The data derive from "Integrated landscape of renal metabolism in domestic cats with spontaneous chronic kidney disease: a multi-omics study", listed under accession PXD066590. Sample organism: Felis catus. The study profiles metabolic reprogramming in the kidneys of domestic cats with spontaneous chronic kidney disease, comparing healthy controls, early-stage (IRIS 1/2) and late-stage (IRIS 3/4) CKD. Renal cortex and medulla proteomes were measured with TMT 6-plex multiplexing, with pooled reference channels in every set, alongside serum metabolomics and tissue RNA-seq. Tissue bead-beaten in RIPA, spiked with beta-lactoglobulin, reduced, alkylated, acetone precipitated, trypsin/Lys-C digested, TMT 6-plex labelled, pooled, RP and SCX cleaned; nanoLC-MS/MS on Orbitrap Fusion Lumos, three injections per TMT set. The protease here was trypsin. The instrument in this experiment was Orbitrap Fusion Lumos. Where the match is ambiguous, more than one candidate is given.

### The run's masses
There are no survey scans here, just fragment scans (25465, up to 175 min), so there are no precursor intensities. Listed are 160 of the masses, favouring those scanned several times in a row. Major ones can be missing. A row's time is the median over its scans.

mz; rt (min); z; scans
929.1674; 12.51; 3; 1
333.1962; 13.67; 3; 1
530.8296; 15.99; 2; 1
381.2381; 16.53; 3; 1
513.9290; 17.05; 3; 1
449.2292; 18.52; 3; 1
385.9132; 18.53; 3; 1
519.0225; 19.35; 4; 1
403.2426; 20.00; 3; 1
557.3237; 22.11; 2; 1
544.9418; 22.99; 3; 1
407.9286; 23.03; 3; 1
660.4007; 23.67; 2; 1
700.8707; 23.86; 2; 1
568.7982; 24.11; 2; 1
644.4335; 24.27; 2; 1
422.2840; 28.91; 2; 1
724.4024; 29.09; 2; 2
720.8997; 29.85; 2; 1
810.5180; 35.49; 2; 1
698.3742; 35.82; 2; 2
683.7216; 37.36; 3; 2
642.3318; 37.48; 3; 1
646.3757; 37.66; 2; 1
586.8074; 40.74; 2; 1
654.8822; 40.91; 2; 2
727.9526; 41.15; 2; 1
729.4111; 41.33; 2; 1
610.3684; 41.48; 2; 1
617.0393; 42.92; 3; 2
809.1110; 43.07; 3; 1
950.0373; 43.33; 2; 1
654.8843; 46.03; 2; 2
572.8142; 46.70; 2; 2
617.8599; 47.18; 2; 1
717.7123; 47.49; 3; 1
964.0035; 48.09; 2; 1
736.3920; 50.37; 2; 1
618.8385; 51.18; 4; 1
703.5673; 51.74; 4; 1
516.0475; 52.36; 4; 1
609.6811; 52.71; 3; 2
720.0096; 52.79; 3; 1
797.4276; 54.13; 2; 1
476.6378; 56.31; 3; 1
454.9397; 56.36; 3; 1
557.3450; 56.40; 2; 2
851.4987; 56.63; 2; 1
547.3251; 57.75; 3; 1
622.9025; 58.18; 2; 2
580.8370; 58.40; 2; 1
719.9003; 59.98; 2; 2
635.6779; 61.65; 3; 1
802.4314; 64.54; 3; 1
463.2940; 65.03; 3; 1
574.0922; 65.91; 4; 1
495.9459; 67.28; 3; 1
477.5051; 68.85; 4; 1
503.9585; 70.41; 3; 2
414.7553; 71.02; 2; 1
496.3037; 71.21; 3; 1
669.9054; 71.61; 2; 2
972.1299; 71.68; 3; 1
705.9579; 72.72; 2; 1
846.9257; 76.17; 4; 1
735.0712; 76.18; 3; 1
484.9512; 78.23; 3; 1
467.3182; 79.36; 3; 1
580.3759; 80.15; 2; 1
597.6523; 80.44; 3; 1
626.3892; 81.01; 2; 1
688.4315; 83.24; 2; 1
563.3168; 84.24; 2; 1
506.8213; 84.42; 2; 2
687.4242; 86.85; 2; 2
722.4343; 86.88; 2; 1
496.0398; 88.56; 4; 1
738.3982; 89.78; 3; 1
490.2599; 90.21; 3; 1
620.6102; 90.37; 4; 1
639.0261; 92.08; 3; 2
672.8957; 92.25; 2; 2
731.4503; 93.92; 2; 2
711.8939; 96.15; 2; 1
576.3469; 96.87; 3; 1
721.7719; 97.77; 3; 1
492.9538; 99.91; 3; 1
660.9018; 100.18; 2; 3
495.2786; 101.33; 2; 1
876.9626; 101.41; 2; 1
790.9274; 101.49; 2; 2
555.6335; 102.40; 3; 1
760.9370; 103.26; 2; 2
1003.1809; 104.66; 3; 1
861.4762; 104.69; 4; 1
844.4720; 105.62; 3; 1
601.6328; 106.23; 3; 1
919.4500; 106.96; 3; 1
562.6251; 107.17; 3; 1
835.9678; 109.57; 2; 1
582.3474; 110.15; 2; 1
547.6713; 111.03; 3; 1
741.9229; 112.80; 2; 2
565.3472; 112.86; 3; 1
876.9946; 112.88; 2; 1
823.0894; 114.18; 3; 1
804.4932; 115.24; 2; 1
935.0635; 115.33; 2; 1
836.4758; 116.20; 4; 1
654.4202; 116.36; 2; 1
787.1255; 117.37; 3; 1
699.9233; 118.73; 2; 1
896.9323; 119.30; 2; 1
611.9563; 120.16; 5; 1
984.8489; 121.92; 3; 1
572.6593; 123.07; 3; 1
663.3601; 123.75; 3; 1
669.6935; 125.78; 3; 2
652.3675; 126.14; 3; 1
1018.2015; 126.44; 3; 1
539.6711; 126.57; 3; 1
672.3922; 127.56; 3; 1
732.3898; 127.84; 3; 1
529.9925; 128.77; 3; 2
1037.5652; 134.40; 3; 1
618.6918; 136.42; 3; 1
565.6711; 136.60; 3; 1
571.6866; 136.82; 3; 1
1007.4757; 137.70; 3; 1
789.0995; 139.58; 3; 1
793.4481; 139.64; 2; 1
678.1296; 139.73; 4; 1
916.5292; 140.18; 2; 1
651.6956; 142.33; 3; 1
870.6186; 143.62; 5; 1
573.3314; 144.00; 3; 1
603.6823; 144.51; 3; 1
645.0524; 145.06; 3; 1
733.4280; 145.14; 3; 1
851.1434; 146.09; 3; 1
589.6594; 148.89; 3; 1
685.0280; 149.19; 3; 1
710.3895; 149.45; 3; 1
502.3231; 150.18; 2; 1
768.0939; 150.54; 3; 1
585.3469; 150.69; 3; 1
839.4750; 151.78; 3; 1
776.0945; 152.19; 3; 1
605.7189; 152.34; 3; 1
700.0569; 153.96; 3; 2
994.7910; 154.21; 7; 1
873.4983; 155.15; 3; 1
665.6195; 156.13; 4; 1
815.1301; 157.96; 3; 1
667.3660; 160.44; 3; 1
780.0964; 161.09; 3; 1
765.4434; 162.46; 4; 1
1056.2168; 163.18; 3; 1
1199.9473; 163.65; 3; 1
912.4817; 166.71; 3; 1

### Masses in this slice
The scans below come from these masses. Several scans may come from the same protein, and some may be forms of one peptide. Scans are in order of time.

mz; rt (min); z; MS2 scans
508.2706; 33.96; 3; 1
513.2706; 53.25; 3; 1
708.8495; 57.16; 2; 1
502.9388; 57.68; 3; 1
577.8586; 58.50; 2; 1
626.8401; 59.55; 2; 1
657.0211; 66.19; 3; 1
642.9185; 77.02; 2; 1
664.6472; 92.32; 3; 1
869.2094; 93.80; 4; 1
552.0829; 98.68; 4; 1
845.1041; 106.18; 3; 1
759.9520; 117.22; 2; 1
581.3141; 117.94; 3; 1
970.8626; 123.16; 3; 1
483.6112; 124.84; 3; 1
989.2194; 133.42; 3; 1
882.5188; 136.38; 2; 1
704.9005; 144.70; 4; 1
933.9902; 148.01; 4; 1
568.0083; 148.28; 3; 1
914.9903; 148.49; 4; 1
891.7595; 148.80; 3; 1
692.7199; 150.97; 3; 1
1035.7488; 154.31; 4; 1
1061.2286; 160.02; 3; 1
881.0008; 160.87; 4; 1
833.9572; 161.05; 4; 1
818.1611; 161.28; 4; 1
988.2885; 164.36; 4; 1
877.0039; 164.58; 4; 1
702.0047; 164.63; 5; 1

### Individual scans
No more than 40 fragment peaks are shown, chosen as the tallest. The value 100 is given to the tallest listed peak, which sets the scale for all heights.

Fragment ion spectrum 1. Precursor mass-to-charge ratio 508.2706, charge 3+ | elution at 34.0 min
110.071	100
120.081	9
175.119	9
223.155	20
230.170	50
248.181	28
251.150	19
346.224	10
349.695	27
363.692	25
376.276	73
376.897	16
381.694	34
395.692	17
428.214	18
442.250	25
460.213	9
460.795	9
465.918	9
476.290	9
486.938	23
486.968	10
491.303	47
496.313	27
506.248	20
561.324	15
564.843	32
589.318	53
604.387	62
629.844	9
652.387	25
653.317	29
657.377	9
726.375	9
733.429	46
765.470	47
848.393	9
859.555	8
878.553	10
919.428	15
Likeliest peptide: [+229.1629]-M[+15.9949]EFHELDK[+229.1629], 99%
Protein: Phosphomannomutase (PMM2, A0ABI7WP65)
Fragment annotation: 110.07 (imm H) | 120.08 (imm F) | 230.17 (whole tag) | 376.28 (y1) | 395.69 (b4^2) | 442.25 (b2-CH4SO) | 460.21 (b5^2) | 486.94 (p-CH4SO^3) | 491.30 (y2) | 506.25 (b2) | 589.32 (b3-CH4SO) | 604.39 (y3) | 653.32 (b3) | 726.38 (b4-CH4SO) | 733.43 (y4)

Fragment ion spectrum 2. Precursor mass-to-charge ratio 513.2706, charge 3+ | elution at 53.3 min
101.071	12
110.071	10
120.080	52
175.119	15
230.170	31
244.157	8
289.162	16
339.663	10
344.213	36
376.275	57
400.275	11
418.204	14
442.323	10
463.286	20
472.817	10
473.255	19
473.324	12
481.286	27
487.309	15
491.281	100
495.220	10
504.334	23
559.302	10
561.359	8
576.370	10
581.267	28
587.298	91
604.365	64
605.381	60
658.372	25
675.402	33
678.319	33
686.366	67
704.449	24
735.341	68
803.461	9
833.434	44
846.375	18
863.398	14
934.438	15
Likeliest peptide: [+229.1629]-NFIAQGPYENR, 99%
Protein: V-type proton ATPase subunit B, brain isoform (PGM1, A0ABI7ZMF7)
Fragment annotation: 101.07 (imm Q) | 120.08 (imm F) | 175.12 (y1) | 230.17 (whole tag) | 289.16 (y2) | 339.66 (y5^2) | 344.21 (b1) | 418.20 (y3) | 463.29 (a2) | 491.28 (b2) | 576.37 (a3) | 581.27 (y4) | 604.37 (b3) | 658.37 (b4-NH3) | 675.40 (b4) | 678.32 (y5) | 735.34 (y6) | 803.46 (b5) | 846.38 (y7-NH3) | 863.40 (y7) | 934.44 (y8)
Likely co-fragmented peptide: [+229.1629]-DQNVFVTQK[+229.1629], charge 3, m/z 512.96; its peaks: 376.28 (y1) | 473.26 (b2) | 504.33 (y2) | 587.30 (b3) | 605.38 (y3) | 686.37 (b4) | 704.45 (y4) | 833.43 (b5)

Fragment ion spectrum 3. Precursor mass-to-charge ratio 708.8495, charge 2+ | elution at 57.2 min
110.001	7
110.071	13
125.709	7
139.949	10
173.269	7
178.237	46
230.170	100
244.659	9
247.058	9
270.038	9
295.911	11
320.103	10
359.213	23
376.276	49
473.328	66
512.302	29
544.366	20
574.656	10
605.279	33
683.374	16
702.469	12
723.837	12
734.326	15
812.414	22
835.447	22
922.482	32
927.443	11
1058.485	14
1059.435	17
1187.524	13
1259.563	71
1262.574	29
Likeliest peptide: [+229.1629]-EMDEFC[+57.0215]K[+229.1629], 99%
Protein: Sorbitol dehydrogenase (SORD, A0ABI8A7R5)
Fragment annotation: 230.17 (whole tag) | 359.21 (b1) | 376.28 (y1) | 605.28 (b3) | 683.37 (y3) | 734.33 (b4) | 812.41 (y4) | 927.44 (y5) | 1058.49 (y6)

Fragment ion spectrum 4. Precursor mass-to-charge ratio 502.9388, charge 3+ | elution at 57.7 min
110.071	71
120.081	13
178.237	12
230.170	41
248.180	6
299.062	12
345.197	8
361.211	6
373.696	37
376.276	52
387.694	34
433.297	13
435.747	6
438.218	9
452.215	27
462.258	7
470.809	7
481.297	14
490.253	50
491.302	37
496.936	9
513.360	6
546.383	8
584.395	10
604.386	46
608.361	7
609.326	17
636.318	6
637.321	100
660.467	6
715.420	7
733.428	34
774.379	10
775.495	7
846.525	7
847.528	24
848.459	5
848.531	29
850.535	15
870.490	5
Against scan 1, the neutral mass is about 16.00 Da lighter. Shared peaks include scan 1's y1, y2, y3 and y4. Moved by the same mass, divided by the ion's charge: scan 1's b2 to 490.25, b3 to 637.32, b4^2 to 387.69, b5^2 to 452.22.
Likeliest peptide: [+229.1629]-MEFHELDK[+229.1629], 99%
Protein: Phosphomannomutase (PMM2, A0ABI7WP65)
Fragment annotation: 110.07 (imm H) | 120.08 (imm F) | 230.17 (whole tag) | 361.21 (b1) | 376.28 (y1) | 387.69 (b4^2) | 435.75 (y5^2) | 452.22 (b5^2) | 462.26 (a2) | 490.25 (b2) | 491.30 (y2) | 496.94 (p-H2O^3) | 604.39 (y3) | 609.33 (a3) | 637.32 (b3) | 715.42 (y4-H2O) | 733.43 (y4) | 774.38 (b4) | 870.49 (y5)

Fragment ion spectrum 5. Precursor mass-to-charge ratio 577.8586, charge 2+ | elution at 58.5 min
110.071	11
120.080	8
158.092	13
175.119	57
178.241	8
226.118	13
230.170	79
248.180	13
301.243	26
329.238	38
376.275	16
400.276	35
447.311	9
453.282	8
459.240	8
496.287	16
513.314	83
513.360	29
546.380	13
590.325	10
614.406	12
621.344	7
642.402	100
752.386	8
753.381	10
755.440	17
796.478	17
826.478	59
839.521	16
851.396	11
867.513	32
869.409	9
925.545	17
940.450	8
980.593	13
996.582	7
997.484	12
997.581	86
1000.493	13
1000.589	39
Likeliest peptide: [+229.1629]-VAIEPGALR, 99%
Protein: Sorbitol dehydrogenase (SORD, A0ABI8A7R5)
Fragment annotation: 158.09 (y1-NH3) | 175.12 (y1) | 226.12 (int PGA) | 230.17 (whole tag) | 301.24 (a1) | 329.24 (b1) | 400.28 (b2) | 496.29 (y5-NH3) | 513.31 (y5) | 513.36 (b3) | 614.41 (a4) | 642.40 (b4) | 755.44 (y7) | 796.48 (b6) | 826.48 (y8) | 839.52 (a7) | 867.51 (b7) | 980.59 (b8)

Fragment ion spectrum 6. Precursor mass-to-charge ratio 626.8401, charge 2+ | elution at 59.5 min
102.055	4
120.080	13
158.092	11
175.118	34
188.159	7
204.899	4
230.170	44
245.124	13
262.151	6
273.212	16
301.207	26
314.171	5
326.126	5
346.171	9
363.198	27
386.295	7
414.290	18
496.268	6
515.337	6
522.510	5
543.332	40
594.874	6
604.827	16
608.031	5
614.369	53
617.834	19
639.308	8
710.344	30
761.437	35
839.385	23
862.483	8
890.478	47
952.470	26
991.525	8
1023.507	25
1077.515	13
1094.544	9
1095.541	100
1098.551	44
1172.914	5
Likeliest peptide: [+229.1629]-ALEAFETSR, 99%
Protein: Sorbitol dehydrogenase (SORD, A0ABI8A7R5)
Fragment annotation: 102.06 (imm E) | 120.08 (imm F) | 158.09 (y1-NH3) | 175.12 (y1) | 230.17 (whole tag) | 245.12 (y2-NH3) | 262.15 (y2) | 273.21 (a1) | 301.21 (b1) | 314.17 (int LEA) | 346.17 (y3-NH3) | 363.20 (y3) | 386.30 (a2) | 414.29 (b2) | 515.34 (a3) | 543.33 (b3) | 614.37 (b4) | 617.83 (p-H2O^2) | 639.31 (y5) | 710.34 (y6) | 761.44 (b5) | 839.39 (y7) | 862.48 (a6) | 890.48 (b6) | 952.47 (y8) | 991.53 (b7)

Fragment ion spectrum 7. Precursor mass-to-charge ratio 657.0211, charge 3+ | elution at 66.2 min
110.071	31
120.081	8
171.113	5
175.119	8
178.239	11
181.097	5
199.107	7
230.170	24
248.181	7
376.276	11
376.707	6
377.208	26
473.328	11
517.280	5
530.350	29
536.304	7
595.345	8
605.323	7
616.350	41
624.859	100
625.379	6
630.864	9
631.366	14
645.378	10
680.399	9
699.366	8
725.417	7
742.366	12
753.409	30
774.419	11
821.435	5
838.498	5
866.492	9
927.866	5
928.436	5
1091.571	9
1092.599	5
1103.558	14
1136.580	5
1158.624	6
Likeliest peptide: [+229.1629]-GETVHIPTMEN[+0.9840]GPK[+229.1629], 99%
Protein: Branched-chain-amino-acid aminotransferase (BCAT1, A0ABI7XPE7)
Fragment annotation: 110.07 (imm H) | 171.11 (int PT-CO) | 181.10 (int PT-H2O) | 199.11 (int PT) | 230.17 (whole tag) | 376.28 (y1) | 377.21 (b5^2) | 473.33 (y2) | 517.28 (b3) | 530.35 (y3) | 616.35 (b4) | 645.38 (y4) | 725.42 (a5) | 753.41 (b5) | 774.42 (y5) | 838.50 (a6) | 866.49 (b6) | 1103.56 (y8)

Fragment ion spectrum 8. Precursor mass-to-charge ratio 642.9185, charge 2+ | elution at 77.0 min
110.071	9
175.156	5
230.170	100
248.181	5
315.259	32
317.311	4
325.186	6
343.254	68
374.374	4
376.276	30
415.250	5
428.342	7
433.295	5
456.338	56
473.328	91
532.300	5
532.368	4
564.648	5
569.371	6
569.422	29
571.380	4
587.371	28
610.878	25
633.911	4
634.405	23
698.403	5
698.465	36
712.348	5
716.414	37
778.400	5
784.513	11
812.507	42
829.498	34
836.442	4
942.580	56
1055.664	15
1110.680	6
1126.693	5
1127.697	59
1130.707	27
Likeliest peptide: [+229.1629]-LLLENPK[+229.1629], 50%; alternatively [+229.1629]-ILIENPK[+229.1629], 50%
Protein: isoleucine--tRNA ligase (IARS1, A0ABI7X2A0)
Fragment annotation, taking the likeliest candidate: 230.17 (whole tag) | 315.26 (a1) | 343.25 (b1) | 376.28 (y1) | 415.25 (y5^2) | 428.34 (a2) | 456.34 (b2) | 473.33 (y2) | 569.42 (b3) | 587.37 (y3) | 633.91 (p-H2O^2) | 634.41 (p-NH3^2) | 698.40 (y4-H2O) | 698.47 (b4) | 716.41 (y4) | 784.51 (a5) | 812.51 (b5) | 829.50 (y5) | 942.58 (y6)

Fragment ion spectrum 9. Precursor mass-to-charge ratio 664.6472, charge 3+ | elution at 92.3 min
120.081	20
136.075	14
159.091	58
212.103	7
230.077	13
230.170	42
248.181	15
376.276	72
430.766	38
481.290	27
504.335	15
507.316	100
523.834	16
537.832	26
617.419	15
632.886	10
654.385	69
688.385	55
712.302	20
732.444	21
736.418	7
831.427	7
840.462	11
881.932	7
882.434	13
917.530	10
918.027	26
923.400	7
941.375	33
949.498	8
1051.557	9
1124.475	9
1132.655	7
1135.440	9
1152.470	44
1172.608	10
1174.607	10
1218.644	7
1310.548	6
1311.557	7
Likeliest peptide: NDGYYRGDPNWFMK[+229.1629], 90%
Protein: Transgelin (TAGLN, A0ABI8ADB1)
Fragment annotation: 120.08 (imm F) | 136.08 (imm Y) | 159.09 (imm W) | 212.10 (int PN) | 230.08 (b2) | 230.17 (whole tag) | 376.28 (y1) | 507.32 (y2) | 654.39 (y3) | 840.46 (y4) | 881.93 (y12^2) | 882.43 (y12^2 13C) | 941.38 (b8) | 1051.56 (y6) | 1124.48 (a10) | 1135.44 (b10-NH3) | 1152.47 (b10)

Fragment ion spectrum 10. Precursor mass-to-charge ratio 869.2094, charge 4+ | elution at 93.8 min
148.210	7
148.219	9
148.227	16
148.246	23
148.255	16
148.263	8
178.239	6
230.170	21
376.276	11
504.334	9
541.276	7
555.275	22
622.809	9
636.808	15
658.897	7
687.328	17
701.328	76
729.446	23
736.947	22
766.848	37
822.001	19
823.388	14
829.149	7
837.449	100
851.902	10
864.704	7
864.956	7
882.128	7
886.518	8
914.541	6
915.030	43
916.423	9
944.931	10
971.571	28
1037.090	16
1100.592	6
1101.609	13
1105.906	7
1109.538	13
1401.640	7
Likeliest peptide: [+229.1629]-RTGYESGEYEMLGEGLGVK[+229.1629]ETPQQK[+229.1629], 99%
Protein: Dynactin subunit 2 (DCTN2, A0ABI7YXV2)
Fragment annotation: 230.17 (whole tag) | 376.28 (y1) | 504.33 (y2) | 555.28 (b8^2) | 636.81 (b9^2) | 658.90 (y7^2) | 701.33 (b10^2) | 729.45 (y4) | 736.95 (y9^2) | 766.85 (b11^2) | 822.00 (y11^2) | 823.39 (b12^2) | 851.90 (b13^2) | 864.70 (p-H2O^4) | 864.96 (p-NH3^4) | 886.52 (y12^2) | 915.03 (y13^2) | 916.42 (b14^2) | 944.93 (b15^2) | 971.57 (y14^2) | 1037.09 (y15^2) | 1101.61 (y16^2) | 1109.54 (b8) | 1401.64 (b10)

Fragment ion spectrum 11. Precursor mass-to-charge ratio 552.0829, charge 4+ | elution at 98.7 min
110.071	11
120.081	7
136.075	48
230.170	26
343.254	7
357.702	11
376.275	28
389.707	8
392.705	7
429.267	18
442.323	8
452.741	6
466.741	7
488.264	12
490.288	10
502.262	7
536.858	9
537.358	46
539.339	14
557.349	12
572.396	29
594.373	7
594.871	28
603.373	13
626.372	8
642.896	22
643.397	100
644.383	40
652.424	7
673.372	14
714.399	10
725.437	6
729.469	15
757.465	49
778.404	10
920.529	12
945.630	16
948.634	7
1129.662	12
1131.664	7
Likeliest peptide: [+229.1629]-LVN[+0.9840]SLYPDGSK[+229.1629]PVK[+229.1629], 99%
Protein: Transgelin (TAGLN, A0ABI8ADB1)
Fragment annotation: 136.08 (imm Y) | 230.17 (whole tag) | 343.25 (b1) | 376.28 (y1) | 429.27 (y8^3) | 442.32 (b2) | 537.36 (y6^2) | 539.34 (b3-H2O) | 557.35 (b3) | 572.40 (y3) | 594.87 (y7^2) | 626.37 (b4-H2O) | 643.40 (y8^2) | 644.38 (b4) | 714.40 (int PDGSK[+229.1629]) | 729.47 (a5) | 757.47 (b5) | 920.53 (b6)

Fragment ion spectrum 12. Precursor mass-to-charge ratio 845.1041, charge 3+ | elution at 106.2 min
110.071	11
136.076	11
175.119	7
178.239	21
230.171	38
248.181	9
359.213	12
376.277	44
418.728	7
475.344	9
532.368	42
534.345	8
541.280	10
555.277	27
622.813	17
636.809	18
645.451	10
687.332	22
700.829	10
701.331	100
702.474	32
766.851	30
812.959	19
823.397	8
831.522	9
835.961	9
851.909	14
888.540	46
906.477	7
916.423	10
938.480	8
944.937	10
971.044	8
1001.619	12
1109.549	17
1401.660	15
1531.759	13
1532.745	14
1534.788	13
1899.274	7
Relative to scan 10, the neutral mass is about 940.52 Da lighter. Shared peaks include scan 10's b10, b10^2, b11^2, b12^2, b13^2, b14^2, b15^2 and y1.
Likeliest peptide: [+229.1629]-RTGYESGEYEMLGEGLGVK[+229.1629], 99%
Protein: Dynactin subunit 2 (DCTN2, A0ABI7YXV2)
Fragment annotation: 136.08 (imm Y) | 230.17 (whole tag) | 376.28 (y1) | 418.73 (b5^2) | 475.34 (y2) | 532.37 (y3) | 555.28 (b8^2) | 636.81 (b9^2) | 645.45 (y4) | 701.33 (b10^2) | 702.47 (y5) | 766.85 (b11^2) | 823.40 (b12^2) | 831.52 (y6) | 851.91 (b13^2) | 888.54 (y7) | 916.42 (b14^2) | 944.94 (b15^2) | 1001.62 (y8) | 1109.55 (b8) | 1401.66 (b10)

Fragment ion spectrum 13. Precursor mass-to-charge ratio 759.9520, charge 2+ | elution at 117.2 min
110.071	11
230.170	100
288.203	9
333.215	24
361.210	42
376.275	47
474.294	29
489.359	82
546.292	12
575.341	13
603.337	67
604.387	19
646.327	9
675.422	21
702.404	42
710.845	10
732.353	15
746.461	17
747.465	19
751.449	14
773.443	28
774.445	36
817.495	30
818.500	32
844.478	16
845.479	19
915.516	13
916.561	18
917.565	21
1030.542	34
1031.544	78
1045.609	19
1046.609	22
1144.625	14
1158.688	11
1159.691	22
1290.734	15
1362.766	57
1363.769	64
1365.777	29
Likeliest peptide: [+229.1629]-MLEVAAADIK[+229.1629], 99%
Protein: Cytosolic non-specific dipeptidase (CNDP2, A0ABI7X4T6)
Fragment annotation: 230.17 (whole tag) | 333.22 (a1) | 361.21 (b1) | 376.28 (y1) | 474.29 (b2) | 489.36 (y2) | 575.34 (a3) | 603.34 (b3) | 604.39 (y3) | 675.42 (y4) | 702.40 (b4) | 746.46 (y5) | 773.44 (b5) | 817.50 (y6) | 844.48 (b6) | 915.52 (b7) | 916.56 (y7) | 917.57 (y7 13C) | 1030.54 (b8) | 1045.61 (y8) | 1046.61 (y8 13C) | 1158.69 (y9)

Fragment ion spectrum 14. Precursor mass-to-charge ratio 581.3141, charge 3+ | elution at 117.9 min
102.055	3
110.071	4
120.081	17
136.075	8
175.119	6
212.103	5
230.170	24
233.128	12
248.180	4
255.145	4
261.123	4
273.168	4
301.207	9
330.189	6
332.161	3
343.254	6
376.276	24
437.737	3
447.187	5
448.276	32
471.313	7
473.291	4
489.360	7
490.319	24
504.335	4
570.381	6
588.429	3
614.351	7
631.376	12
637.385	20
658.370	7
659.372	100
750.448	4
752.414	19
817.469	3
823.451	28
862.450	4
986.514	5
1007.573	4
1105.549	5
Likeliest peptide: [+229.1629]-AFPNPYADFNK[+229.1629], 99%
Protein: Glutathione S-transferase LANCL1 (LANCL1, A0ABI7Z5W9)
Fragment annotation: 120.08 (imm F) | 136.08 (imm Y) | 212.10 (int PN) | 230.17 (whole tag) | 233.13 (int PY-CO) | 261.12 (int PY) | 301.21 (b1) | 332.16 (int PYA) | 376.28 (y1) | 447.19 (int PYAD) | 448.28 (b2) | 473.29 (y2-NH3) | 490.32 (y2) | 631.38 (a4) | 637.39 (y3) | 659.37 (b4) | 752.41 (y4) | 823.45 (y5) | 986.51 (y6) | 1105.55 (b8)

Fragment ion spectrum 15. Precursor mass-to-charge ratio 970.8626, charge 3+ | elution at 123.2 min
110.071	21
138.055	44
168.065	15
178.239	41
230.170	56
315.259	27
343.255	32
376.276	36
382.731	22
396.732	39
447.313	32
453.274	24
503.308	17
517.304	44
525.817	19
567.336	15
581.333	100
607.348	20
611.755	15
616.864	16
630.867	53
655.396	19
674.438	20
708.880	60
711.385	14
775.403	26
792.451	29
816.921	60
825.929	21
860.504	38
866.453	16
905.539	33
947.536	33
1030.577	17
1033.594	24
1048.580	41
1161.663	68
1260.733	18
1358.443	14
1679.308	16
Likeliest peptide: [+229.1629]-IPQSHIQQVC[+57.0215]ETVLTSGENLAK[+229.1629], 98%
Protein: Glutathione S-transferase LANCL1 (LANCL1, A0ABI7Z5W9)
Fragment annotation: 110.07 (imm H) | 230.17 (whole tag) | 315.26 (a1) | 343.26 (b1) | 376.28 (y1) | 396.73 (b5^2) | 447.31 (y2) | 453.27 (b6^2) | 517.30 (b7^2) | 581.33 (b8^2) | 630.87 (b9^2) | 655.40 (b4) | 674.44 (y4) | 775.40 (b11^2) | 792.45 (b5) | 816.92 (b12-H2O^2) | 825.93 (b12^2) | 860.50 (y6) | 866.45 (b13-H2O^2) | 905.54 (b6) | 947.54 (y7) | 1030.58 (y8-H2O) | 1033.59 (b7) | 1048.58 (y8) | 1161.66 (b8) | 1260.73 (b9)

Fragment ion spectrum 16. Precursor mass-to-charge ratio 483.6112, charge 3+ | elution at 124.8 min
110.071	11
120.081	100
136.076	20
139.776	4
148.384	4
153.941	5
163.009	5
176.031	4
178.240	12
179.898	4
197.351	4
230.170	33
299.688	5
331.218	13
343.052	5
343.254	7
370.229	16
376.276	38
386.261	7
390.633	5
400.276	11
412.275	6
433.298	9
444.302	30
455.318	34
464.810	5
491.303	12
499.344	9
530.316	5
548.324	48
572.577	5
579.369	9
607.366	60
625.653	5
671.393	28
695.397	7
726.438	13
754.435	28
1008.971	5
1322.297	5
Likeliest peptide: [+229.1629]-TIYFFGDK[+229.1629], 99%
Protein: Phosphomannomutase (PMM2, A0ABI7WP65)
Fragment annotation: 120.08 (imm F) | 136.08 (imm Y) | 230.17 (whole tag) | 331.22 (b1) | 376.28 (y1) | 444.30 (b2) | 491.30 (y2) | 530.32 (y3-H2O) | 548.32 (y3) | 579.37 (a3) | 607.37 (b3) | 695.40 (y4) | 726.44 (a4) | 754.44 (b4)

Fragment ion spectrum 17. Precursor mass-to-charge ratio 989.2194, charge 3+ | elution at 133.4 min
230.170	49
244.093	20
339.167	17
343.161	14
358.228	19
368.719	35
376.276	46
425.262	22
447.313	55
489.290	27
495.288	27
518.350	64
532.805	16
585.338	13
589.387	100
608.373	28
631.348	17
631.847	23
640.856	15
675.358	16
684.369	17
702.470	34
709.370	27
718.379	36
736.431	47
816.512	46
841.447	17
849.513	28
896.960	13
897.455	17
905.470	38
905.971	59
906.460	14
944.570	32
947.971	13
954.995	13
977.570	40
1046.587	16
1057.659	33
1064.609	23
Likeliest peptide: [+229.1629]-QHLQIQSSQSSLNEVIQNIAAAK[+229.1629], 99%
Protein: Glycine N-acyltransferase-like protein (GLYAT, A0ABI7YFY7)
Fragment annotation: 230.17 (whole tag) | 244.09 (int NE) | 343.16 (int NEV) | 358.23 (b1) | 368.72 (b4^2) | 376.28 (y1) | 425.26 (b5^2) | 447.31 (y2) | 489.29 (b6^2) | 495.29 (b2) | 518.35 (y3) | 532.81 (b7^2) | 589.39 (y4) | 608.37 (b3) | 631.35 (b9-H2O^2) | 631.85 (b9-H2O^2 13C) | 675.36 (b10-NH3^2) | 702.47 (y5) | 718.38 (b11-H2O^2) | 736.43 (b4) | 816.51 (y6) | 849.51 (b5) | 896.96 (b14-NH3^2) | 897.46 (b14-NH3^2 13C) | 905.47 (b14^2) | 905.97 (b14^2 13C) | 944.57 (y7) | 955.00 (b15^2) | 977.57 (b6) | 1046.59 (b7-H2O) | 1057.66 (y8) | 1064.61 (b7)

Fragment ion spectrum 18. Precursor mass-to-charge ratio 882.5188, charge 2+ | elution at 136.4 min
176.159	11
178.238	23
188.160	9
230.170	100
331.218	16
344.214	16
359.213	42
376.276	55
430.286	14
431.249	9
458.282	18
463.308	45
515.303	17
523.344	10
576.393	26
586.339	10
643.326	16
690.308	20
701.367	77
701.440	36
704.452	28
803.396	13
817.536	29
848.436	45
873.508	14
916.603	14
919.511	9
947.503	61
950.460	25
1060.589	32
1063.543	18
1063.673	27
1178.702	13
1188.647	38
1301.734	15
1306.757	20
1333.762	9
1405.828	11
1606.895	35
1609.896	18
Likeliest peptide: [+229.1629]-EVGADFVLQISK[+229.1629], 99%
Protein: Sorbitol dehydrogenase (SORD, A0ABI8A7R5)
Fragment annotation: 230.17 (whole tag) | 331.22 (a1) | 359.21 (b1) | 376.28 (y1) | 430.29 (a2) | 458.28 (b2) | 463.31 (y2) | 515.30 (b3) | 576.39 (y3) | 586.34 (b4) | 701.37 (b5) | 704.45 (y4) | 817.54 (y5) | 848.44 (b6) | 873.51 (p-H2O^2) | 916.60 (y6) | 919.51 (a7) | 947.50 (b7) | 1060.59 (b8) | 1063.67 (y7) | 1178.70 (y8) | 1188.65 (b9) | 1301.73 (b10) | 1306.76 (y10) | 1405.83 (y11)

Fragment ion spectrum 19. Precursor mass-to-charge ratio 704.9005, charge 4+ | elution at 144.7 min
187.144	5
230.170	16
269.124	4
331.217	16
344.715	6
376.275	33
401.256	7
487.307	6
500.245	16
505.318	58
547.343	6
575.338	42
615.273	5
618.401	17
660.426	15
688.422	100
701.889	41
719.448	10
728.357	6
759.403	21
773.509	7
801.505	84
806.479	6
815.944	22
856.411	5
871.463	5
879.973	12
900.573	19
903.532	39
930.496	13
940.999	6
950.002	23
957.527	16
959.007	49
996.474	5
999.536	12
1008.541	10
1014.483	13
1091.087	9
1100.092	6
Likeliest peptide: [+229.1629]-TPFLLVGTQIDLRDDPSTIEK[+229.1629], 99%
Protein: Cell division control protein 42 homolog (CDC42, A0ABI8AKJ9)
Fragment annotation: 230.17 (whole tag) | 331.22 (b1) | 376.28 (y1) | 487.31 (y2-H2O) | 500.25 (int DLRD) | 505.32 (y2) | 547.34 (a3) | 575.34 (b3) | 618.40 (y3) | 660.43 (a4) | 688.42 (b4) | 701.89 (y10^2) | 719.45 (y4) | 759.40 (y11^2) | 773.51 (a5) | 801.51 (b5) | 806.48 (y5) | 815.94 (y12^2) | 871.46 (y13-NH3^2) | 879.97 (y13^2) | 900.57 (b6) | 903.53 (y6) | 930.50 (y14^2) | 950.00 (y15-H2O^2) | 957.53 (b15^2) | 959.01 (y15^2) | 999.54 (y16-H2O^2) | 1008.54 (y16^2) | 1091.09 (b18-H2O^2) | 1100.09 (b18^2)

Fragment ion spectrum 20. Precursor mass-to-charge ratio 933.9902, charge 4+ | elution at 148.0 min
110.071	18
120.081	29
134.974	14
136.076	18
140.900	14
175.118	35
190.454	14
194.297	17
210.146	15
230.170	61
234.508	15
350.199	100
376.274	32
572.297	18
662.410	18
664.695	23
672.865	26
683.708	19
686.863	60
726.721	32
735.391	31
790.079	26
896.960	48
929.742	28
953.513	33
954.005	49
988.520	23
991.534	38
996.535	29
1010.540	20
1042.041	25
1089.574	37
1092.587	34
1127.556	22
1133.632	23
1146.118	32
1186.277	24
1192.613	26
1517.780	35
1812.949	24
Likeliest peptide: [+229.1629]-K[+229.1629]YDEELEERLVEWIIVQC[+57.0215]GADVGRPDR, 90%
Protein: Transgelin (TAGLN, A0ABI8ADB1)
Fragment annotation: 136.08 (imm Y) | 175.12 (y1) | 230.17 (whole tag) | 350.20 (y6^2) | 664.70 (b12^3) | 726.72 (b13^3) | 790.08 (y20^3) | 929.74 (p-NH3^4) | 996.54 (b12^2) | 1042.04 (y18^2) | 1089.57 (b13^2) | 1146.12 (b14^2) | 1517.78 (b21^2)

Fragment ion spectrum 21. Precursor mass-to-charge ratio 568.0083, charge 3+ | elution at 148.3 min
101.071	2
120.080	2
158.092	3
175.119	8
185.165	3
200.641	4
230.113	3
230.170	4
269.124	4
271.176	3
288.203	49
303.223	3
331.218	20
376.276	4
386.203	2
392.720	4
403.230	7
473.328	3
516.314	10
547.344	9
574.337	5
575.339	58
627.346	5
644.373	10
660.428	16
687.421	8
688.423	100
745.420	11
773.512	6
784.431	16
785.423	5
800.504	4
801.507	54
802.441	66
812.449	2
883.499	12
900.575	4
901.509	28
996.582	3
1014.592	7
Relative to scan 19, the neutral mass is about 1114.57 Da lighter. Shared peaks include scan 19's b1, b3, b4, b5 and b6.
Likeliest peptide: [+229.1629]-TPFLLVGTQIDLR, 99%
Protein: Cell division control protein 42 homolog (CDC42, A0ABI8AKJ9)
Fragment annotation: 101.07 (imm Q) | 120.08 (imm F) | 158.09 (y1-NH3) | 175.12 (y1) | 230.11 (int TQ) | 230.17 (whole tag) | 271.18 (y2-NH3) | 288.20 (y2) | 303.22 (a1) | 331.22 (b1) | 386.20 (y3-NH3) | 392.72 (y7-H2O^2) | 403.23 (y3) | 516.31 (y4) | 547.34 (a3) | 575.34 (b3) | 627.35 (y5-NH3) | 644.37 (y5) | 660.43 (a4) | 688.42 (b4) | 745.42 (y6) | 773.51 (a5) | 784.43 (y7-H2O) | 801.51 (b5) | 802.44 (y7) | 883.50 (y8-H2O) | 900.58 (b6) | 901.51 (y8) | 996.58 (y9-H2O) | 1014.59 (y9)

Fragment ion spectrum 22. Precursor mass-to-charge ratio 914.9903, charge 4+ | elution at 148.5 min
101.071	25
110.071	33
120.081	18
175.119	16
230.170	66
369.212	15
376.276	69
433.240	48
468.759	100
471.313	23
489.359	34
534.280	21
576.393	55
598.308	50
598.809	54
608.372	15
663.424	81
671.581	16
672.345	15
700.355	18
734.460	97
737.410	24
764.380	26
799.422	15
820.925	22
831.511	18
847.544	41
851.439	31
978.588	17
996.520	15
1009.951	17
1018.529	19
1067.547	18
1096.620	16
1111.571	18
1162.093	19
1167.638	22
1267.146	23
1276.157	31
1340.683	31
Likeliest peptide: [+229.1629]-QLHEQAMQFGQLLTHLDTTQQMIASSLK[+229.1629] as its M+1 isotope, 98%
Protein: Dynactin subunit 2 (DCTN2, A0ABI7YXV2)
Fragment annotation: 101.07 (imm Q) | 110.07 (imm H) | 120.08 (imm F) | 230.17 (whole tag) | 369.21 (b4^2) | 376.28 (y1) | 433.24 (b5^2) | 468.76 (b6^2) | 471.31 (b2) | 489.36 (y2) | 534.28 (b7^2) | 576.39 (y3) | 598.31 (b8^2) | 598.81 (b8^2 13C) | 608.37 (b3) | 663.42 (y4) | 700.36 (b10^2) | 734.46 (y5) | 737.41 (b4) | 764.38 (b11^2) | 820.93 (b12^2) | 847.54 (y6) | 978.59 (y7) | 996.52 (b15^2) | 1067.55 (b7) | 1267.15 (b20-NH3^2)

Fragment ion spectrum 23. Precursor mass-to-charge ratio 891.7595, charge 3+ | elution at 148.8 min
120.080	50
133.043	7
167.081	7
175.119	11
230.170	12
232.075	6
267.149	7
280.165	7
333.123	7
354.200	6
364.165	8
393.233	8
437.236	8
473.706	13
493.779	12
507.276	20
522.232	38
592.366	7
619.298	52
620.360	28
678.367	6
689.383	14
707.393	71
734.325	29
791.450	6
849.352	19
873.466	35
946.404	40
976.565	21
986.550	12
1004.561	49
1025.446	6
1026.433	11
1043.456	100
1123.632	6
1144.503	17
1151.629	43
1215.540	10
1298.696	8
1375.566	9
Likeliest peptide: [+229.1629]-YNLSPSIFFC[+57.0215]ATPPDDGNLC[+57.0215]R, 99%
Protein: Sorbitol dehydrogenase (SORD, A0ABI8A7R5)
Fragment annotation: 120.08 (imm F) | 133.04 (imm C(cam)) | 175.12 (y1) | 230.17 (whole tag) | 232.08 (int C[+57.0215]A) | 333.12 (int C[+57.0215]AT) | 393.23 (b1) | 473.71 (y8^2) | 507.28 (b2) | 522.23 (y9^2) | 592.37 (a3) | 619.30 (y5) | 620.36 (b3) | 689.38 (b4-H2O) | 707.39 (b4) | 734.33 (y6) | 849.35 (y7) | 873.47 (b6-H2O) | 946.40 (y8) | 976.57 (a7) | 986.55 (b7-H2O) | 1004.56 (b7) | 1025.45 (y9-H2O) | 1026.43 (y9-NH3) | 1043.46 (y9) | 1123.63 (a8) | 1144.50 (y10) | 1151.63 (b8) | 1215.54 (y11) | 1298.70 (b9) | 1375.57 (y12)

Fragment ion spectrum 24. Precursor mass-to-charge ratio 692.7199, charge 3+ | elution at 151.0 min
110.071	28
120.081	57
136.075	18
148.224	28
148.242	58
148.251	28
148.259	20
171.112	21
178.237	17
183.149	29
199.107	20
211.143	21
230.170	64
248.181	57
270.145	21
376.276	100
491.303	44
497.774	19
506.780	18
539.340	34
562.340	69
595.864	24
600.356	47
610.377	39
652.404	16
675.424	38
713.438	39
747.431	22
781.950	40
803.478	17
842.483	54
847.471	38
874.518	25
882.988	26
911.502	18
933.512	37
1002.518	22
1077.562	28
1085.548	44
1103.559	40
Likeliest peptide: [+229.1629]-IQELEC[+57.0215]TVAQLADK[+229.1629], 99%
Protein: KN motif and ankyrin repeat domains 4 (KANK4, A0ABI7ZYX9)
Fragment annotation: 230.17 (whole tag) | 376.28 (y1) | 491.30 (y2) | 562.34 (y3) | 600.36 (b3) | 675.42 (y4) | 713.44 (b4) | 803.48 (y5) | 842.48 (b5) | 874.52 (y6) | 1002.52 (b6) | 1085.55 (b7-H2O) | 1103.56 (b7)

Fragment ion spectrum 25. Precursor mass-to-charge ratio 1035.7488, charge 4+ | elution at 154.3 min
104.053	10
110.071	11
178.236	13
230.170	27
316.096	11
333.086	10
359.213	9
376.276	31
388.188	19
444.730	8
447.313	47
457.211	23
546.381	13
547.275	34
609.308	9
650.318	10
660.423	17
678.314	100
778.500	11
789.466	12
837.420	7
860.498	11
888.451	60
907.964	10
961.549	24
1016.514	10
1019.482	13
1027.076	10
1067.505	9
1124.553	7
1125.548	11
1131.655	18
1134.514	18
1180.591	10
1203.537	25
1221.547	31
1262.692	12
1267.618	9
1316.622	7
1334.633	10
Likeliest peptide: [+229.1629]-MGEMPLMDSILC[+57.0215]DGLTDAFHNYHMGITAENVAK[+229.1629], 99%
Protein: Acetyl-CoA acetyltransferase 2 (HMGCLL1, A0ABI7Z4M2)
Fragment annotation: 104.05 (imm M) | 110.07 (imm H) | 230.17 (whole tag) | 333.09 (int C[+57.0215]DG) | 376.28 (y1) | 447.31 (y2) | 457.21 (int PLMD) | 546.38 (y3) | 547.28 (b3) | 650.32 (a4) | 660.42 (y4) | 678.31 (b4) | 789.47 (y5) | 860.50 (y6) | 888.45 (b6) | 961.55 (y7) | 1016.51 (y16^2) | 1019.48 (b7) | 1124.55 (y18^2) | 1131.66 (y9) | 1134.51 (b8) | 1203.54 (b9-H2O) | 1221.55 (b9) | 1262.69 (y10) | 1316.62 (b10-H2O) | 1334.63 (b10)

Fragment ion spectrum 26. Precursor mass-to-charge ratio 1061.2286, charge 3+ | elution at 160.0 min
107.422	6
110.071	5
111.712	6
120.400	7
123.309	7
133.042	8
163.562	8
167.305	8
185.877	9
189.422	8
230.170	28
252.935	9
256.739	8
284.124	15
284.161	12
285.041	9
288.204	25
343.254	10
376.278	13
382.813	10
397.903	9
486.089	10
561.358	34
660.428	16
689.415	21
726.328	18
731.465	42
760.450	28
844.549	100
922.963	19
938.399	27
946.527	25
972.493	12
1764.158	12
Likeliest peptide: [+229.1629]-LFLGALPGEASSASFC[+57.0215]LDGLWAQGQK[+229.1629], 90%
Protein: Sex hormone-binding globulin (SHBG, A0ABI8A7Z9)
Fragment annotation: 133.04 (imm C(cam)) | 230.17 (whole tag) | 284.12 (int PGE) | 343.25 (b1) | 376.28 (y1) | 561.36 (y3) | 660.43 (b4) | 689.42 (y4) | 731.47 (b5) | 760.45 (y5) | 844.55 (b6) | 946.53 (y6)

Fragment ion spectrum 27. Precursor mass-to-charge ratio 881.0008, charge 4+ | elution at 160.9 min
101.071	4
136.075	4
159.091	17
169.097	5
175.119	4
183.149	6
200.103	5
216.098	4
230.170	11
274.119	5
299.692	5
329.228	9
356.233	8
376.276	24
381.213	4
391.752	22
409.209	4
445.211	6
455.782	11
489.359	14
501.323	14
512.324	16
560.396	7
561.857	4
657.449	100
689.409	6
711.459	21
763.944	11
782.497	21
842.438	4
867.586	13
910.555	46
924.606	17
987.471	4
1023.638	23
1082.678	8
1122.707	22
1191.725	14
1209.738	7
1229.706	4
Likeliest peptide: [+229.1629]-GLTPLAQIVSWSQVGVEPSIM[+15.9949]GTGPIPAIK[+229.1629], 99%
Protein: Acetyl-CoA acetyltransferase 2 (HMGCLL1, A0ABI7Z4M2)
Fragment annotation: 101.07 (imm Q) | 159.09 (imm W) | 169.10 (int PA) | 200.10 (int AQ) | 216.10 (int SQ) | 230.17 (whole tag) | 274.12 (int SW) | 329.23 (y4^2) | 376.28 (y1) | 445.21 (int PSIM[+15.9949]) | 489.36 (y2) | 501.32 (b3) | 560.40 (y3) | 657.45 (y4) | 711.46 (b5) | 763.94 (y13^2) | 782.50 (b6) | 867.59 (y6) | 910.56 (b7) | 924.61 (y7) | 1023.64 (b8) | 1082.68 (y9) | 1122.71 (b9) | 1191.73 (b10-H2O) | 1209.74 (b10) | 1229.71 (y10)

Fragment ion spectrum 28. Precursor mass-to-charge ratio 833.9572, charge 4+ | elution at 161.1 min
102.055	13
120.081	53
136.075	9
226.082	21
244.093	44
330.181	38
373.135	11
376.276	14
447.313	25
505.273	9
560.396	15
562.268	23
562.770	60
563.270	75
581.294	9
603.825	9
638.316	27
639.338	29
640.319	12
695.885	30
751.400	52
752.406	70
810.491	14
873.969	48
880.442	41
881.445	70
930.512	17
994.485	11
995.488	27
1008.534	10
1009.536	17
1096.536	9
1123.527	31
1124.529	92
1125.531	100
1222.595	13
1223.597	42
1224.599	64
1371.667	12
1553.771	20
Likeliest peptide: [+229.1629]-QNIQGHLGEALIQDLINYC[+57.0215]LSYIAK[+229.1629], 90%
Protein: Phosphomannomutase (PMM2, A0ABI7WP65)
Fragment annotation: 102.06 (imm E) | 136.08 (imm Y) | 376.28 (y1) | 447.31 (y2) | 560.40 (y3) | 603.83 (b9^2) | 639.34 (b10^2) | 695.89 (b11^2) | 810.49 (y5) | 873.97 (b14^2) | 930.51 (b15^2)

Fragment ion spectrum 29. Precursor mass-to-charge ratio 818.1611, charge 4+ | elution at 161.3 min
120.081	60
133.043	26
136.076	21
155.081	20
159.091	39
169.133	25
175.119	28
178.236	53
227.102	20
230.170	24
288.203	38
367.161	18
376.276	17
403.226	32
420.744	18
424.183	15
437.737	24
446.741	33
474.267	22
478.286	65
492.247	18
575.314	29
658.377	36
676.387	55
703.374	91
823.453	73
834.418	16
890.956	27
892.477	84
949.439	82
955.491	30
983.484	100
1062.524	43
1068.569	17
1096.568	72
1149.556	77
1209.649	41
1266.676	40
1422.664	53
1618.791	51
Likeliest peptide: [+229.1629]-TFPTFC[+57.0215]LLGPEGTPVSWSLMDQTGEIR as its M+1 isotope, 99%
Protein: Glycine N-acyltransferase-like protein (GLYAT, A0ABI7YFY7)
Fragment annotation: 120.08 (imm F) | 133.04 (imm C(cam)) | 155.08 (int GP) | 159.09 (imm W) | 175.12 (y1) | 227.10 (int PE) | 230.17 (whole tag) | 288.20 (y2) | 474.27 (y4) | 478.29 (b2) | 575.31 (y5) | 658.38 (b4-H2O) | 676.39 (b4) | 703.37 (y6) | 823.45 (b5) | 949.44 (y8) | 955.49 (a6) | 983.48 (b6) | 1062.52 (y9) | 1068.57 (a7) | 1096.57 (b7) | 1149.56 (y10) | 1209.65 (b8) | 1266.68 (b9) | 1422.66 (y12) | 1618.79 (y14)

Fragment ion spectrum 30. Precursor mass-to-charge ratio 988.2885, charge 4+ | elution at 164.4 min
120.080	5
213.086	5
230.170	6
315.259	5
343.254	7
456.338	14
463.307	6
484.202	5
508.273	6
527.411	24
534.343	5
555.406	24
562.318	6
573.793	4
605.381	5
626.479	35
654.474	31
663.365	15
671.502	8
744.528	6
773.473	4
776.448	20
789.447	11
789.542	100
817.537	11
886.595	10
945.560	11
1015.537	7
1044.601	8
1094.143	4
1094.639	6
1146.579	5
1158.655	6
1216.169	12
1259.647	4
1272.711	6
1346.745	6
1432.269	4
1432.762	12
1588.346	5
Likeliest peptide: [+229.1629]-ANFTLPDVGDFLDEVLFIELQREEADK[+229.1629]LVR, 90%
Protein: B30.2/SPRY domain-containing protein (HNRNPUL1, A0ABI7XBN2)
Fragment annotation: 120.08 (imm F) | 230.17 (whole tag) | 484.20 (int PDVGD) | 562.32 (b3) | 663.37 (b4) | 744.53 (y4) | 776.45 (b5) | 1044.60 (y15^2) | 1094.14 (y16^2) | 1094.64 (y16^2 13C) | 1158.66 (y17^2) | 1216.17 (y18^2) | 1259.65 (b10) | 1272.71 (y19^2) | 1432.27 (y22^2) | 1432.76 (y22^2 13C)

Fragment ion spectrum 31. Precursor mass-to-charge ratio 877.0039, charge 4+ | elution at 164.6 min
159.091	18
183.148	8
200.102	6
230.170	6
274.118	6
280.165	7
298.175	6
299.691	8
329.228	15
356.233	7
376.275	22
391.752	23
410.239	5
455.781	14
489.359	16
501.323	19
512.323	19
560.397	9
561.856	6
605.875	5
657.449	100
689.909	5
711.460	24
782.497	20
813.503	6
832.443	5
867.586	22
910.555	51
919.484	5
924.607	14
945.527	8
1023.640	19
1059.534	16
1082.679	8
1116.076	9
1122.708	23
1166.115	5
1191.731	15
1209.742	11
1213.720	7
Relative to scan 27, the neutral mass is about 15.99 Da lighter. The peaks in common include that scan's y1, y2, y3, y4, y4^2, y6, y7 and y9. Moved by the same mass: scan 27's y10 to 1213.72.
Likeliest peptide: [+229.1629]-GLTPLAQIVSWSQVGVEPSIMGTGPIPAIK[+229.1629], 99%
Protein: Acetyl-CoA acetyltransferase 2 (HMGCLL1, A0ABI7Z4M2)
Fragment annotation: 159.09 (imm W) | 200.10 (int AQ) | 230.17 (whole tag) | 274.12 (int SW) | 280.17 (int PSI-H2O) | 298.18 (int PSI) | 329.23 (y4^2) | 376.28 (y1) | 410.24 (int PLAQ) | 489.36 (y2) | 501.32 (b3) | 560.40 (y3) | 657.45 (y4) | 711.46 (b5) | 782.50 (b6) | 867.59 (y6) | 910.56 (b7) | 924.61 (y7) | 1023.64 (b8) | 1082.68 (y9) | 1122.71 (b9) | 1191.73 (b10-H2O) | 1209.74 (b10) | 1213.72 (y10)

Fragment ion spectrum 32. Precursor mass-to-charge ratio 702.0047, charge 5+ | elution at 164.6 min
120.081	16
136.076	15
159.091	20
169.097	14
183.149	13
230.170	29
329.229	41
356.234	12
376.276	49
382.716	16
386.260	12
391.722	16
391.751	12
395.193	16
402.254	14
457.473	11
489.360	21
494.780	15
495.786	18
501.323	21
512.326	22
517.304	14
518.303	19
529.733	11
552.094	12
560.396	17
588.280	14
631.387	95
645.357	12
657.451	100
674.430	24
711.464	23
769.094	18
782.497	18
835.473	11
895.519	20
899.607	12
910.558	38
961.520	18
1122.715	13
Likeliest peptide: [+229.1629]-GLTPLAQIVSWSQVGVEPSIMGTGPIPAIK[+229.1629] as its M+1 isotope, 90%
Protein: Acetyl-CoA acetyltransferase 2 (HMGCLL1, A0ABI7Z4M2)
Fragment annotation: 159.09 (imm W) | 169.10 (int PA) | 230.17 (whole tag) | 329.23 (y4^2) | 376.28 (y1) | 489.36 (y2) | 501.32 (b3) | 560.40 (y3) | 657.45 (y4) | 711.46 (b5) | 782.50 (b6) | 910.56 (b7) | 1122.72 (b9)

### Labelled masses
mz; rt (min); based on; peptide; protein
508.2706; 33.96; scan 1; [+229.1629]-M[+15.9949]EFHELDK[+229.1629]; PMM2
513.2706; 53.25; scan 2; [+229.1629]-NFIAQGPYENR; PGM1
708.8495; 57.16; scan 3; [+229.1629]-EMDEFC[+57.0215]K[+229.1629]; SORD
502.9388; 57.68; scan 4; [+229.1629]-MEFHELDK[+229.1629]; PMM2
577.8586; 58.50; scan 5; [+229.1629]-VAIEPGALR; SORD
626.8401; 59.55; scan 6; [+229.1629]-ALEAFETSR; SORD
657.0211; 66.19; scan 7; [+229.1629]-GETVHIPTMEN[+0.9840]GPK[+229.1629]; BCAT1
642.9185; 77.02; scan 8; [+229.1629]-LLLENPK[+229.1629] (I or L uncertain); IARS1
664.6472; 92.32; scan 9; NDGYYRGDPNWFMK[+229.1629]; TAGLN
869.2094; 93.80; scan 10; [+229.1629]-RTGYESGEYEMLGEGLGVK[+229.1629]ETPQQK[+229.1629]; DCTN2
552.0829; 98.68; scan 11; [+229.1629]-LVN[+0.9840]SLYPDGSK[+229.1629]PVK[+229.1629]; TAGLN
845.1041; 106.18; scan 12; [+229.1629]-RTGYESGEYEMLGEGLGVK[+229.1629]; DCTN2
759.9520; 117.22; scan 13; [+229.1629]-MLEVAAADIK[+229.1629]; CNDP2
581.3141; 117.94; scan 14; [+229.1629]-AFPNPYADFNK[+229.1629]; LANCL1
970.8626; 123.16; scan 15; [+229.1629]-IPQSHIQQVC[+57.0215]ETVLTSGENLAK[+229.1629]; LANCL1
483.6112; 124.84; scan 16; [+229.1629]-TIYFFGDK[+229.1629]; PMM2
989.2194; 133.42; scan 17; [+229.1629]-QHLQIQSSQSSLNEVIQNIAAAK[+229.1629]; GLYAT
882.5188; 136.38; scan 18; [+229.1629]-EVGADFVLQISK[+229.1629]; SORD
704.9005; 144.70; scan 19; [+229.1629]-TPFLLVGTQIDLRDDPSTIEK[+229.1629]; CDC42
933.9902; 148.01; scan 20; [+229.1629]-K[+229.1629]YDEELEERLVEWIIVQC[+57.0215]GADVGRPDR; TAGLN
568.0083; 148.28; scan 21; [+229.1629]-TPFLLVGTQIDLR; CDC42
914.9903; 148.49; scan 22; [+229.1629]-QLHEQAMQFGQLLTHLDTTQQMIASSLK[+229.1629] as its M+1 isotope; DCTN2
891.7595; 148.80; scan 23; [+229.1629]-YNLSPSIFFC[+57.0215]ATPPDDGNLC[+57.0215]R; SORD
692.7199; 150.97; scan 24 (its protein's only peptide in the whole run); [+229.1629]-IQELEC[+57.0215]TVAQLADK[+229.1629]; KANK4 (rests on one peptide)
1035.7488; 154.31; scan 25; [+229.1629]-MGEMPLMDSILC[+57.0215]DGLTDAFHNYHMGITAENVAK[+229.1629]; HMGCLL1
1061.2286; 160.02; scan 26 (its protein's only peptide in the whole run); [+229.1629]-LFLGALPGEASSASFC[+57.0215]LDGLWAQGQK[+229.1629]; SHBG (rests on one peptide)
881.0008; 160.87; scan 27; [+229.1629]-GLTPLAQIVSWSQVGVEPSIM[+15.9949]GTGPIPAIK[+229.1629]; HMGCLL1
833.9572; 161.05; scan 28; [+229.1629]-QNIQGHLGEALIQDLINYC[+57.0215]LSYIAK[+229.1629]; PMM2
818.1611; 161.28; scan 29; [+229.1629]-TFPTFC[+57.0215]LLGPEGTPVSWSLMDQTGEIR as its M+1 isotope; GLYAT
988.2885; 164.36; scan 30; [+229.1629]-ANFTLPDVGDFLDEVLFIELQREEADK[+229.1629]LVR; HNRNPUL1
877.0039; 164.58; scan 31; [+229.1629]-GLTPLAQIVSWSQVGVEPSIMGTGPIPAIK[+229.1629]; HMGCLL1
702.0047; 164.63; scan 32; [+229.1629]-GLTPLAQIVSWSQVGVEPSIMGTGPIPAIK[+229.1629] as its M+1 isotope; HMGCLL1

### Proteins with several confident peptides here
- Scans 1, 4, 16 and 28: 3 peptides of Phosphomannomutase (PMM2, A0ABI7WP65). These scans cover residues 85-109, 142-149 and 203-210 of its 246 residues.
- Scans 3, 5, 6, 18 and 23: 5 peptides of Sorbitol dehydrogenase (SORD, A0ABI8A7R5). These scans cover residues 91-106, 110-130, 214-225 and 330-338 of its 356 residues.
- Scans 9, 11 and 20: 3 peptides of Transgelin (TAGLN, A0ABI8ADB1). These scans cover residues 50-76, 94-107 and 170-183 of its 230 residues.
- Scans 10, 12 and 22: 3 peptides of Dynactin subunit 2 (DCTN2, A0ABI7YXV2). These scans cover residues 80-104 and 342-369 of its 441 residues.
- Scans 14 and 15: 2 peptides of Glutathione S-transferase LANCL1 (LANCL1, A0ABI7Z5W9). These scans cover residues 14-24 and 183-204 of its 408 residues.
- Scans 17 and 29: 2 peptides of Glycine N-acyltransferase-like protein (GLYAT, A0ABI7YFY7). These scans cover residues 99-121 and 202-228 of its 295 residues.
- Scans 19 and 21: 2 peptides of Cell division control protein 42 homolog (CDC42, A0ABI8AKJ9). These scans cover residues 108-128 of its 198 residues.
- Scans 25, 27, 31 and 32: 2 peptides of Acetyl-CoA acetyltransferase 2 (HMGCLL1, A0ABI7Z4M2). These scans cover residues 256-288 and 392-421 of its 516 residues.